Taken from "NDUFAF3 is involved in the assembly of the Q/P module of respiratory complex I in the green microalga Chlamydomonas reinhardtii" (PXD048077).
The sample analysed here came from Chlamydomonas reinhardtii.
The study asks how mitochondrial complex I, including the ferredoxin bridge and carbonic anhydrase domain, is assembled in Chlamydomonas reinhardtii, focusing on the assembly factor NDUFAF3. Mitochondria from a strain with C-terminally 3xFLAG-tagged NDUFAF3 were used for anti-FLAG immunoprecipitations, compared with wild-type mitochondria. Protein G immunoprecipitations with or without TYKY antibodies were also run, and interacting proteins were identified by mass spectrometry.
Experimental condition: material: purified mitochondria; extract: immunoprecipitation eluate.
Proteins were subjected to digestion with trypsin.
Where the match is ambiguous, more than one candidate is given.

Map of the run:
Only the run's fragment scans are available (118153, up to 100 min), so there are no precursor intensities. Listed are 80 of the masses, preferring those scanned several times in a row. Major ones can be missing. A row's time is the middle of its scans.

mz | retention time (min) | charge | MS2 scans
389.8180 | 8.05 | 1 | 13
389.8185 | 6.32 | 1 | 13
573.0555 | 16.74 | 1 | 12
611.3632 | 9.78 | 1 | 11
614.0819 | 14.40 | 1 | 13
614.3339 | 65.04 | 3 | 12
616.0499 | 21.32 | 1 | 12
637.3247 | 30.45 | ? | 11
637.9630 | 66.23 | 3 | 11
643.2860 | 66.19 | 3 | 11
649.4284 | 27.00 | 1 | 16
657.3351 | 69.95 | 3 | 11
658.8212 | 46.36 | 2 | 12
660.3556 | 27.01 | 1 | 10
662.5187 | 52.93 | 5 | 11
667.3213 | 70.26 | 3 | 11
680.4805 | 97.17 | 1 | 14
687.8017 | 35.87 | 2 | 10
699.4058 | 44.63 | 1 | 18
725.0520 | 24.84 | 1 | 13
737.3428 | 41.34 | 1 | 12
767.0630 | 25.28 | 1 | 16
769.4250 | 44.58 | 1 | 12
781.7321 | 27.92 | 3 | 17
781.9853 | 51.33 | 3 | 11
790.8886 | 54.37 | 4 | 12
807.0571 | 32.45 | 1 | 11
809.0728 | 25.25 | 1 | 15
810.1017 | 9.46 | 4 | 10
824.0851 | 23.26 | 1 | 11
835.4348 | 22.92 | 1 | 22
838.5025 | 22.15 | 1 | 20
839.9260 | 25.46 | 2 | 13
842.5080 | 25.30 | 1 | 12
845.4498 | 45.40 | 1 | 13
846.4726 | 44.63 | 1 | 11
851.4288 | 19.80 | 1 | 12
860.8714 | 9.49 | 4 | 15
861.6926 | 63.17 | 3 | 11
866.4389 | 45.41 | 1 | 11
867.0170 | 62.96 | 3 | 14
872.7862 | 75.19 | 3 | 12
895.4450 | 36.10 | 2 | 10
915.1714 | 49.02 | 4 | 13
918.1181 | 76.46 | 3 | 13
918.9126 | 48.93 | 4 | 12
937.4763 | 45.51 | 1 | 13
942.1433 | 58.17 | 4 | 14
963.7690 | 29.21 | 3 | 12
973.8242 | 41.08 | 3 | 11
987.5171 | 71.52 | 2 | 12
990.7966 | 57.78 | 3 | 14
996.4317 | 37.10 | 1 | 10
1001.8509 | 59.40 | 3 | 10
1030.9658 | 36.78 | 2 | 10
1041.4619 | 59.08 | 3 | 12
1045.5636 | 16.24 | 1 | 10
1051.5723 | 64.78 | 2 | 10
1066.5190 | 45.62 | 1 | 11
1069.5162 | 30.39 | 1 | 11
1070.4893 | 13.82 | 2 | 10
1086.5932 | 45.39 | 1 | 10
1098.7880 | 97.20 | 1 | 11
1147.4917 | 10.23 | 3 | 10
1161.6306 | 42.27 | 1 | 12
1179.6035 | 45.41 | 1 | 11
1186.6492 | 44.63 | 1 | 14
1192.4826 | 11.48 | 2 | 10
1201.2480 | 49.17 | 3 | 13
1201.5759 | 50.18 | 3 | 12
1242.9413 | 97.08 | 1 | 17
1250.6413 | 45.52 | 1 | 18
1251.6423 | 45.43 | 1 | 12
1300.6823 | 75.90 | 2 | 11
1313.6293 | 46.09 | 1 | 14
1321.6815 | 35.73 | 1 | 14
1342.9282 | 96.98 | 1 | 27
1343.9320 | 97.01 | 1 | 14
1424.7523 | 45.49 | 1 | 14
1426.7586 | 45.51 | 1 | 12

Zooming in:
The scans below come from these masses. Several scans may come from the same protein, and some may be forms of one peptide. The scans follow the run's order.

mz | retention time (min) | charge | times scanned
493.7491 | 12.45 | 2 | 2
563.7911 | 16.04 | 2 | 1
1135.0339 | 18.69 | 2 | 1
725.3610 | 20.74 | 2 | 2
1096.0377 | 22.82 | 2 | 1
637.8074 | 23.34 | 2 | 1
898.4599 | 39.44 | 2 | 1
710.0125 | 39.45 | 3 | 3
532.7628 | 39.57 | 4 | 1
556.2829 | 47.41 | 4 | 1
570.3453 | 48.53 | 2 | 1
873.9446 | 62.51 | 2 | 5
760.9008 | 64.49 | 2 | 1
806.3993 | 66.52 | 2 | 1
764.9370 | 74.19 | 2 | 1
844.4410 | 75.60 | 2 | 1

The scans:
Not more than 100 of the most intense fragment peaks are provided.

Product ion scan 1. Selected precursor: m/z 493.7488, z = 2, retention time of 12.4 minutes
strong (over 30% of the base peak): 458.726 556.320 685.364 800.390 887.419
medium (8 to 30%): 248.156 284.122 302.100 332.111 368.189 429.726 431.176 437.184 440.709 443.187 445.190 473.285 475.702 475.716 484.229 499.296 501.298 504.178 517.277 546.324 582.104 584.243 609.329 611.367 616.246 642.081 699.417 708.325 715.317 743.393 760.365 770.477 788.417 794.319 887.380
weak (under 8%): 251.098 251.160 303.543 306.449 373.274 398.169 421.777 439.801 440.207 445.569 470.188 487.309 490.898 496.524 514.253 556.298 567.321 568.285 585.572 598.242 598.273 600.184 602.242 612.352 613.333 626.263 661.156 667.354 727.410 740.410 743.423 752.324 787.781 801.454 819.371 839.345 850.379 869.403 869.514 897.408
First choice: VSDEGGGIPR
How sure: 99%
From: Protein-serine/threonine kinase (CHLRE_05g241750v5, A8I520)
Peaks accounted for:
y_7+ 685.364
y_6+ 556.320
y_9+ 887.419
y_8+ 800.390
SDE internal 332.111
b_8+ 715.317
b_4+ 431.176
DEG internal 302.100
b_3-H2O+ 284.122
y_5+ 499.296
b_5-H2O+ 470.188
y_9-H2O+ 869.403
b_7+ 602.242
y_7-H2O+ 667.354

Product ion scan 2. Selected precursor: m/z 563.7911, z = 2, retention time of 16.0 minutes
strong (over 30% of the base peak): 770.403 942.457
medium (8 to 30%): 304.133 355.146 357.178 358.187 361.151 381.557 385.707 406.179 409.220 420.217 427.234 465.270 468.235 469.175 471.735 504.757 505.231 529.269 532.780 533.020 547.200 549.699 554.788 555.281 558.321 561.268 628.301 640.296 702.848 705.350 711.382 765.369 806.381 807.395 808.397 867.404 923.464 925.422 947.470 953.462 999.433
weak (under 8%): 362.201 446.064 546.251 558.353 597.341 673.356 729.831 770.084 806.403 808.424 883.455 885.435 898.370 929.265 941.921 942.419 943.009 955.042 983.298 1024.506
First choice: ALGDPDPVQSK
How sure: 99%
From: Dynamin-related GTPase (CHLRE_17g724150v5, A0A2K3CQI1)
Peaks accounted for:
y_9+ 942.457
y_7+ 770.403
y_7++ 385.707
y_8-H2O+ 867.404
y_9++ 471.735
y_5+ 558.321
precursor-NH3++ 555.281
y_9-NH3+ 925.422
precursor-H2O++ 554.788
b_8+ 765.369
b_4+ 357.178
y_8+ 885.435
y_3+ 362.201
y_6+ 673.356

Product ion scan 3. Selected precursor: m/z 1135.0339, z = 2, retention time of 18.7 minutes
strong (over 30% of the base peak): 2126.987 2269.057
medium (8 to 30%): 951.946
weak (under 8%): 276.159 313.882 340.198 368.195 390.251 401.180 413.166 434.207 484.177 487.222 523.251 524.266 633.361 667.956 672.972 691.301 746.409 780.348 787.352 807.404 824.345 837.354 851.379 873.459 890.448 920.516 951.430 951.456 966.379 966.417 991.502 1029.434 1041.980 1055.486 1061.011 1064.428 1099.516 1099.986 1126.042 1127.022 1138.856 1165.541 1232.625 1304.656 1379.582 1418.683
First choice: AAPQPAEDADAGPSTSGGGSGVIEK
How sure: 90%
From: cysteine desulfurase (CHLRE_02g146250v5, A0A2K3E3W0)
Peaks accounted for:
precursor+ 2269.057
y_23+ 2126.987
y_21++ 951.430
b_9+ 851.379
y_10+ 890.448
b_10+ 966.417
y_14+ 1232.625
precursor-H2O++ 1126.042
y_24++ 1099.516
PAED internal 413.166
b_8+ 780.348
y_2+ 276.159
y_11+ 991.502
b_15+ 1379.582
a_4+ 340.198
y_23-NH3++ 1055.486
PQPAE internal 523.251
y_8+ 746.409
b_4+ 368.195
y_16+ 1418.683

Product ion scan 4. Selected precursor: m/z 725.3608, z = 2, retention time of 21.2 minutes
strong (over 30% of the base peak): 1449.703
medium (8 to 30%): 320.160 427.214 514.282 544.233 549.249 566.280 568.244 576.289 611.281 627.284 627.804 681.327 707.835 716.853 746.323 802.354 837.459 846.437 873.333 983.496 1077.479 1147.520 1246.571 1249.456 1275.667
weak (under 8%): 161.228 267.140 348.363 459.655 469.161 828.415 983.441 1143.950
First choice: GVYFHTDGAQAVGK
How sure: 90%
From: cysteine desulfurase (CHLRE_02g146250v5, A0A2K3E3W0)
Peaks accounted for:
precursor-NH3++ 716.853
b_3+ 320.160
b_7-H2O+ 802.354
y_9+ 846.437
YFHT internal 549.249
y_10+ 983.496
b_12+ 1246.571
b_11+ 1147.520
y_9-H2O+ 828.415

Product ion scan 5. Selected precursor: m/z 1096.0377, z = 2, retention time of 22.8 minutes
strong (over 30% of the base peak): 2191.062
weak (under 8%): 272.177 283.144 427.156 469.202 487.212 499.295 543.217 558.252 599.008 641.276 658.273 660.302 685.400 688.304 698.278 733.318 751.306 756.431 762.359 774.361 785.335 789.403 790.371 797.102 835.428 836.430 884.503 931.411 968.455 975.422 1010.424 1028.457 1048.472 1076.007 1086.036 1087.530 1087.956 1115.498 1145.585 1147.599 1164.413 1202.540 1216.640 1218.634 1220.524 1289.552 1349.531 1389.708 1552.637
First choice: LGGSGDATSGTAASSSGAAVSGAVPR
How sure: 90%
From: Dynamin-related GTPase (CHLRE_17g724150v5, A0A2K3CQI1)
Peaks accounted for:
y_14+ 1216.640
b_13-H2O+ 1028.457
b_6+ 487.212
y_2+ 272.177
precursor-NH3++ 1087.530
b_15-H2O+ 1202.540
y_5+ 499.295
b_8-H2O+ 641.276
y_13+ 1145.585
b_16-H2O+ 1289.552
b_15+ 1220.524
b_14-H2O+ 1115.498
y_10+ 884.503
y_8+ 756.431
b_10-H2O+ 785.335
b_6-H2O+ 469.202
b_7+ 558.252
b_12+ 975.422
y_7+ 685.400

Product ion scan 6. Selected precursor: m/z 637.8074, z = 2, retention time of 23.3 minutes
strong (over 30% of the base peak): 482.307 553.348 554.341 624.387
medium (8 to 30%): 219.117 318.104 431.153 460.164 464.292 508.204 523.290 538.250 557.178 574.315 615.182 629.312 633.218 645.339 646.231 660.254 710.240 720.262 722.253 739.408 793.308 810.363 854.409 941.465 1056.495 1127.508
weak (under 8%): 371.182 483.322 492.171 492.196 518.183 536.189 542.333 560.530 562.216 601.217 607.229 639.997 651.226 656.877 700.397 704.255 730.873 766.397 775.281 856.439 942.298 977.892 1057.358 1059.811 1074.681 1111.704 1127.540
First choice: FADSDDAAPPIR
How sure: 99%
From: Protein-serine/threonine kinase (CHLRE_05g241750v5, A8I520)
Peaks accounted for:
y_4+ 482.307
y_6+ 624.387
y_5+ 553.348
y_9+ 941.465
y_7+ 739.408
y_10+ 1056.495
b_6-H2O+ 633.218
b_8+ 793.308
b_2+ 219.117
a_5+ 508.204
b_7+ 722.253
b_5-H2O+ 518.183
b_5+ 536.189
b_7-H2O+ 704.255
y_11+ 1127.540
b_6+ 651.226
b_8-H2O+ 775.281

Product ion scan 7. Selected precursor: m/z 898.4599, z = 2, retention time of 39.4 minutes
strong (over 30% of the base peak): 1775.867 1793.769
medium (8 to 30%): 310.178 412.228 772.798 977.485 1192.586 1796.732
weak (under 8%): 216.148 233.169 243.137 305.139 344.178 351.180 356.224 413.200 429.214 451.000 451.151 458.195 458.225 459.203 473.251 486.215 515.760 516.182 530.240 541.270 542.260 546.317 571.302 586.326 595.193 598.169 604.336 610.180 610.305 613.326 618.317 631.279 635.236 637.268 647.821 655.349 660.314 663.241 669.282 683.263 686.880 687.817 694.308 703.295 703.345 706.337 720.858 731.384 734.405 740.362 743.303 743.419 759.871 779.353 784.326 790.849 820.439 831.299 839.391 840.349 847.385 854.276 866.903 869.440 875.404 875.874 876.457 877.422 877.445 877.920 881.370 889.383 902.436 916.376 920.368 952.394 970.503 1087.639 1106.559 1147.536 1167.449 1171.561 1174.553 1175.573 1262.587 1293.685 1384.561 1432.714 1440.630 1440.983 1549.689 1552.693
First choice: EIIFTSGATESNNTAIK
How sure: 90%
From: cysteine desulfurase (CHLRE_02g146250v5, A0A2K3E3W0)
Peaks accounted for:
y_9+ 977.485
y_12+ 1192.586
y_14++ 720.858
b_2+ 243.137
y_5+ 546.317
y_8+ 876.457
b_5-H2O+ 586.326
b_3+ 356.224
y_10-H2O++ 515.760
b_5+ 604.336
y_12-NH3+ 1175.573
y_12-H2O+ 1174.553

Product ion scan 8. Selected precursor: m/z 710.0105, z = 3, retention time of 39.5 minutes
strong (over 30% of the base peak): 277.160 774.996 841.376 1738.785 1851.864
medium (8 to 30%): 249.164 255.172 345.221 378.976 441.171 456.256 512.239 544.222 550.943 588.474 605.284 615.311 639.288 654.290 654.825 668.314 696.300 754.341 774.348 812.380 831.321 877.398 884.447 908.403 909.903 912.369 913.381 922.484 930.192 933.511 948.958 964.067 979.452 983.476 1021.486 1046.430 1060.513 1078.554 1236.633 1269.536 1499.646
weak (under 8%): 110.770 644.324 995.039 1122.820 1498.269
First choice: YLLDDEAVMVGGANHSHATK
How sure: 90%
From: Catalase (CHLRE_09g417150v5, A8J537)
Peaks accounted for:
y_18+ 1851.864
y_17+ 1738.785
b_2+ 277.160
y_10+ 979.452
y_16++ 812.380
y_4+ 456.256
y_12++ 605.284
a_2+ 249.164
y_13++ 654.825
y_11-H2O+ 1060.513
y_11+ 1078.554

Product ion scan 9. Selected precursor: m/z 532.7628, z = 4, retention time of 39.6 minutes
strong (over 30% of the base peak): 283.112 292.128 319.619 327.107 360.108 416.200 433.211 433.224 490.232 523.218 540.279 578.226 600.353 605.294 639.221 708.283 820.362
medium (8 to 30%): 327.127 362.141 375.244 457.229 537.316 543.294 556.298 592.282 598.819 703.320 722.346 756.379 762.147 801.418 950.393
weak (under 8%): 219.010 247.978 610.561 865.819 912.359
First choice: YLLDDEAVMVGGANHSHATK
How sure: 90%
From: Catalase (CHLRE_09g417150v5, A8J537)
Peaks accounted for:
y_12++ 605.294
y_8++ 433.211
b_7+ 820.362
y_10++ 490.232

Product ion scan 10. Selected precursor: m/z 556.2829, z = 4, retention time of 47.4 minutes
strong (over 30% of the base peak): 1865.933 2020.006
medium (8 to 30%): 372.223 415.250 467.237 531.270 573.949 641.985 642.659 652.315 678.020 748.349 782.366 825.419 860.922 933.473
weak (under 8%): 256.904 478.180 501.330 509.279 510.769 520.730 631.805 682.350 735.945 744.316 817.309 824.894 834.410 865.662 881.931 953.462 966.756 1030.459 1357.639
First choice: TTPGPTGRPSEWGEFLHAPGK
How sure: 90%
From: Dynamin-related GTPase (CHLRE_17g724150v5, A0A2K3CQI1)
Peaks accounted for:
y_19+ 2020.006
y_17+ 1865.933
y_4+ 372.223
y_15-H2O++ 825.419
y_17++ 933.473
y_15++ 834.410
y_18-NH3++ 953.462
y_12+ 1357.639
y_5+ 509.279

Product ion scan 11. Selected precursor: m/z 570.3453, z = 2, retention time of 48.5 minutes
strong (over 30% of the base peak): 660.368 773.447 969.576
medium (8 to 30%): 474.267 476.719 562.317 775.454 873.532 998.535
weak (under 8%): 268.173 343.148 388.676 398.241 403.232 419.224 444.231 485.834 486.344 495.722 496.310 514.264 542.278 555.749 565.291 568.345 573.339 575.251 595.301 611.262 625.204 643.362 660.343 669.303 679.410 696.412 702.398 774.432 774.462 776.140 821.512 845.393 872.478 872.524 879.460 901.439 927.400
First choice: GLPVLSVAGAGAK
How sure: 99%
From: THIF-type NAD/FAD binding fold domain-containing protein (CHLRE_03g159400v5, A0A2K3DW95)
Peaks accounted for:
y_11+ 969.576
y_8+ 660.368
y_9+ 773.447
y_6+ 474.267
y_10+ 872.524
y_7+ 573.339
y_5+ 403.232

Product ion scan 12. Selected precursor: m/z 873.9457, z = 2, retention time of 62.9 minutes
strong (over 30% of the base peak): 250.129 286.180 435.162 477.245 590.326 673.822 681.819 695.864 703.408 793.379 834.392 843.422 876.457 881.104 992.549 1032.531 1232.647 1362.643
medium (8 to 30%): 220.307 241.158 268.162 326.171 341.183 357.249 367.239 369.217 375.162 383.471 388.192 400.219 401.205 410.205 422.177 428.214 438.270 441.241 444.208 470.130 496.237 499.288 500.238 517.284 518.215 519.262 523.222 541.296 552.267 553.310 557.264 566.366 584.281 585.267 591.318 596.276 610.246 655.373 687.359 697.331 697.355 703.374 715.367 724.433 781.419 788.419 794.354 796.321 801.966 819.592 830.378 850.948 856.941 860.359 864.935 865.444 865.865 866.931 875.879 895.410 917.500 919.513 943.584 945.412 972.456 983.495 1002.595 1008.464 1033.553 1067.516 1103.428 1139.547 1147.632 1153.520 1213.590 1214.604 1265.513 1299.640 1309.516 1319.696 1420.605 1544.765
First choice: ALDGASSLDDVLLGTGSR
How sure: 99%
From: Dynamin-related GTPase (CHLRE_17g724150v5, A0A2K3CQI1)
Peaks accounted for:
y_7+ 703.408
y_6+ 590.326
y_10+ 1032.531
y_12+ 1232.647
y_5+ 477.245
y_14++ 695.864
precursor-NH3++ 865.444
b_5+ 428.214
b_9+ 830.378
y_13+ 1319.696
precursor-H2O++ 864.935
b_10+ 945.412
a_5+ 400.219
b_12-H2O+ 1139.547
b_8+ 715.367
b_5-H2O+ 410.205
y_16-H2O+ 1544.765
y_14-NH3++ 687.359
y_9+ 917.500
b_8-H2O+ 697.355

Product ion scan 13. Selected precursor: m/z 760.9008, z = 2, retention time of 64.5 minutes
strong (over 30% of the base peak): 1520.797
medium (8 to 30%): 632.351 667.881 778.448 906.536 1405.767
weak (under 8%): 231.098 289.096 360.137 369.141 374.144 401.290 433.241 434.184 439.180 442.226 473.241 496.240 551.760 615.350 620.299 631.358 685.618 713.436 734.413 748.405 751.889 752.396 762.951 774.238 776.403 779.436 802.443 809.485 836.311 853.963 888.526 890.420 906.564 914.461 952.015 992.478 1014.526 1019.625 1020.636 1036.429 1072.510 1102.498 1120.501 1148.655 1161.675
First choice: DAADELKFTELLR
How sure: 99%
From: Protein-serine/threonine kinase (CHLRE_05g241750v5, A8I520)
Peaks accounted for:
precursor+ 1520.797
y_6+ 778.448
y_7+ 906.536
y_12+ 1405.767
y_10++ 632.351
y_11++ 667.881
precursor-NH3++ 752.396
y_7-H2O+ 888.526
precursor-H2O++ 751.889
b_10-H2O+ 1102.498
y_3+ 401.290
b_10-H2O++ 551.760
y_9+ 1148.655
y_8+ 1019.625
b_9++ 496.240
b_8+ 890.420
b_10+ 1120.501

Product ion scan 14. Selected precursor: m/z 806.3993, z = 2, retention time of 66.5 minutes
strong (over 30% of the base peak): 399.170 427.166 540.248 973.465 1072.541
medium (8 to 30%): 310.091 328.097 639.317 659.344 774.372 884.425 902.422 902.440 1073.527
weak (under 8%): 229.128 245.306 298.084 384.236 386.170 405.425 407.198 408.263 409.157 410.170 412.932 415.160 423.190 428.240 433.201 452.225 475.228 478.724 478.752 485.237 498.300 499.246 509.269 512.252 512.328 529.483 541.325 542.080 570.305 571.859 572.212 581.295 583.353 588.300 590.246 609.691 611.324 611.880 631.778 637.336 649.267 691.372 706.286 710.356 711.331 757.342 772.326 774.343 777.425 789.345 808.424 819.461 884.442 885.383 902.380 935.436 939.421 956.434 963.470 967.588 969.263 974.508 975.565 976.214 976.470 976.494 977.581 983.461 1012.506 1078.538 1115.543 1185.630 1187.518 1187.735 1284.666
First choice: C(pyrocam)SPVLVAQDAINDAR
How sure: 75%
From: Protein-serine/threonine kinase (CHLRE_05g241750v5, A8I520), if the peptide is right
Peaks accounted for:
y_9+ 973.465
b_5+ 540.248
b_4+ 427.166
a_4+ 399.170
y_10+ 1072.541
b_3+ 328.097
y_7+ 774.372
y_6+ 659.344
b_6+ 639.317
y_8+ 902.440
y_8-H2O+ 884.425
b_3-H2O+ 310.091
y_9-NH3+ 956.434
a_5+ 512.252
y_9-NH3++ 478.724
y_4+ 475.228
b_7+ 710.356
y_13++ 691.372
AQDA internal 386.170
b_4-H2O+ 409.157
y_5+ 588.300
y_7-NH3+ 757.342
b_9-H2O+ 935.436
y_11+ 1185.630
y_5-H2O+ 570.305
a_6+ 611.324
y_2-NH3+ 229.128
y_12+ 1284.666

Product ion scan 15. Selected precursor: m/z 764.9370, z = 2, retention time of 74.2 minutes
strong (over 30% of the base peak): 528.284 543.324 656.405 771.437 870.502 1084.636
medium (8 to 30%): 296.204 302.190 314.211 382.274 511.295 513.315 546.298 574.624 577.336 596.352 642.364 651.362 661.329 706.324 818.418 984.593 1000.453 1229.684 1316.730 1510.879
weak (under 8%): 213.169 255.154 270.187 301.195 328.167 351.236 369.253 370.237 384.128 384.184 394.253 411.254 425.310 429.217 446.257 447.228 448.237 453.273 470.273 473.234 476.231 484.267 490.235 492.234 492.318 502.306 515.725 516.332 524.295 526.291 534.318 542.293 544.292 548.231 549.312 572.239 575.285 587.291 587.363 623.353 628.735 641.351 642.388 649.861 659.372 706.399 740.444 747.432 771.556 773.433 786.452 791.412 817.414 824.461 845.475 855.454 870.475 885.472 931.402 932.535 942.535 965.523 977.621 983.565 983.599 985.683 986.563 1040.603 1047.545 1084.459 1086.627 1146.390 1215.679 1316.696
First choice: VLTMTLVDLPGLTR
How sure: 90%
From: Dynamin-related GTPase (CHLRE_17g724150v5, A0A2K3CQI1)
Peaks accounted for:
y_5+ 543.324
y_7+ 771.437
y_8+ 870.502
y_6+ 656.405
y_10+ 1084.636
b_5-H2O+ 528.284
b_3+ 314.211
b_5+ 546.298
y_12+ 1316.730
b_7-H2O+ 740.444
y_13-H2O++ 706.399
y_11+ 1215.679
y_5-NH3+ 526.291
y_9+ 983.599
b_9+ 986.563
y_10-NH3++ 534.318
y_12-H2O++ 649.861
LTMT internal 447.228
b_6+ 659.372
b_8-H2O+ 855.454

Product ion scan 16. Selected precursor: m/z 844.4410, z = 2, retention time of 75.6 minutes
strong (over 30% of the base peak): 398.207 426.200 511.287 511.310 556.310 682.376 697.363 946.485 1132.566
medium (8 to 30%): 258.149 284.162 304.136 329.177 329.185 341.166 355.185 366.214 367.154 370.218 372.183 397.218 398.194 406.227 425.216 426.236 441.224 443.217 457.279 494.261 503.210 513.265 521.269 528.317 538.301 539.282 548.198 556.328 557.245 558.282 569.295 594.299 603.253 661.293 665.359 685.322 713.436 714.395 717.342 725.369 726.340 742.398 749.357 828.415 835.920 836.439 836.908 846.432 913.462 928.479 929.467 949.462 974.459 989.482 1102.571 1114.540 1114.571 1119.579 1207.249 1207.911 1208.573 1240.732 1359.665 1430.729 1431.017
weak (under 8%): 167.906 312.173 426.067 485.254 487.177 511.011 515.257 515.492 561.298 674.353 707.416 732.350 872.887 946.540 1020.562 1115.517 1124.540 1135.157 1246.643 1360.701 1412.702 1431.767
First choice: SGLANIWTYLYSTAK
How sure: 99%
From: Protein-serine/threonine kinase (CHLRE_05g241750v5, A8I520)
Peaks accounted for:
y_9+ 1132.566
y_8+ 946.485
y_6+ 682.376
b_5-NH3+ 426.200
b_6+ 556.310
b_4+ 329.185
y_12+ 1430.729
y_7-NH3+ 828.415
b_6-NH3+ 539.282
y_9-NH3++ 558.282
b_7+ 742.398
y_5+ 569.295
y_8-H2O+ 928.479
y_8-NH3+ 929.467
b_5+ 443.217
b_7-NH3+ 725.369
b_10-NH3+ 1102.571
b_10+ 1119.579
precursor-NH3++ 835.920
b_5-H2O+ 425.216
b_9-NH3+ 989.482
b_6-H2O+ 538.301
y_6-NH3+ 665.359
a_6+ 528.317
y_4+ 406.227
y_9-H2O+ 1114.571
a_7+ 714.395
b_3+ 258.149
y_12-H2O+ 1412.702
NIWT internal 515.257

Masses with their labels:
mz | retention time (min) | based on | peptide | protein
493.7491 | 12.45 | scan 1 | VSDEGGGIPR | Protein-serine/threonine kinase (A8I520)
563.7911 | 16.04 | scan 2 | ALGDPDPVQSK | Dynamin-related GTPase (A0A2K3CQI1)
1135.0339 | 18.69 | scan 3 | AAPQPAEDADAGPSTSGGGSGVIEK | cysteine desulfurase (A0A2K3E3W0)
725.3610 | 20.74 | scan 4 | GVYFHTDGAQAVGK | cysteine desulfurase (A0A2K3E3W0)
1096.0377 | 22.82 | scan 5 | LGGSGDATSGTAASSSGAAVSGAVPR | Dynamin-related GTPase (A0A2K3CQI1)
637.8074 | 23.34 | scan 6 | FADSDDAAPPIR | Protein-serine/threonine kinase (A8I520)
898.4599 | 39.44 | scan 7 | EIIFTSGATESNNTAIK | cysteine desulfurase (A0A2K3E3W0)
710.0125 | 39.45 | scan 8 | YLLDDEAVMVGGANHSHATK | Catalase (A8J537)
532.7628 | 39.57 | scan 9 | YLLDDEAVMVGGANHSHATK | Catalase (A8J537)
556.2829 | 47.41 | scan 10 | TTPGPTGRPSEWGEFLHAPGK | Dynamin-related GTPase (A0A2K3CQI1)
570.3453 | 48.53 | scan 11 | GLPVLSVAGAGAK | THIF-type NAD/FAD binding fold domain-containing protein (A0A2K3DW95)
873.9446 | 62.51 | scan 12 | ALDGASSLDDVLLGTGSR | Dynamin-related GTPase (A0A2K3CQI1)
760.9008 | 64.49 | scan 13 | DAADELKFTELLR | Protein-serine/threonine kinase (A8I520)
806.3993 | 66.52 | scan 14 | C(pyrocam)SPVLVAQDAINDAR (uncertain) | Protein-serine/threonine kinase (A8I520), if the peptide is right
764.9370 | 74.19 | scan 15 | VLTMTLVDLPGLTR | Dynamin-related GTPase (A0A2K3CQI1)
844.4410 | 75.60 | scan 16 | SGLANIWTYLYSTAK | Protein-serine/threonine kinase (A8I520)

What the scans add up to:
- Scans 1, 6, 13 and 16: 4 peptides of Protein-serine/threonine kinase (CHLRE_05g241750v5, A8I520). These scans cover residues 135-147, 286-297 and 311-335 of its 401 residues. Scan 14 may belong here too.
- Scans 2, 5, 10, 12 and 15: 5 peptides of Dynamin-related GTPase (CHLRE_17g724150v5, A0A2K3CQI1). These scans cover residues 82-102, 142-155, 326-336, 535-560 and 581-598 of its 904 residues.
- Scans 3, 4 and 7: 3 peptides of cysteine desulfurase (CHLRE_02g146250v5, A0A2K3E3W0). These scans cover residues 30-54, 125-141 and 231-244 of its 464 residues.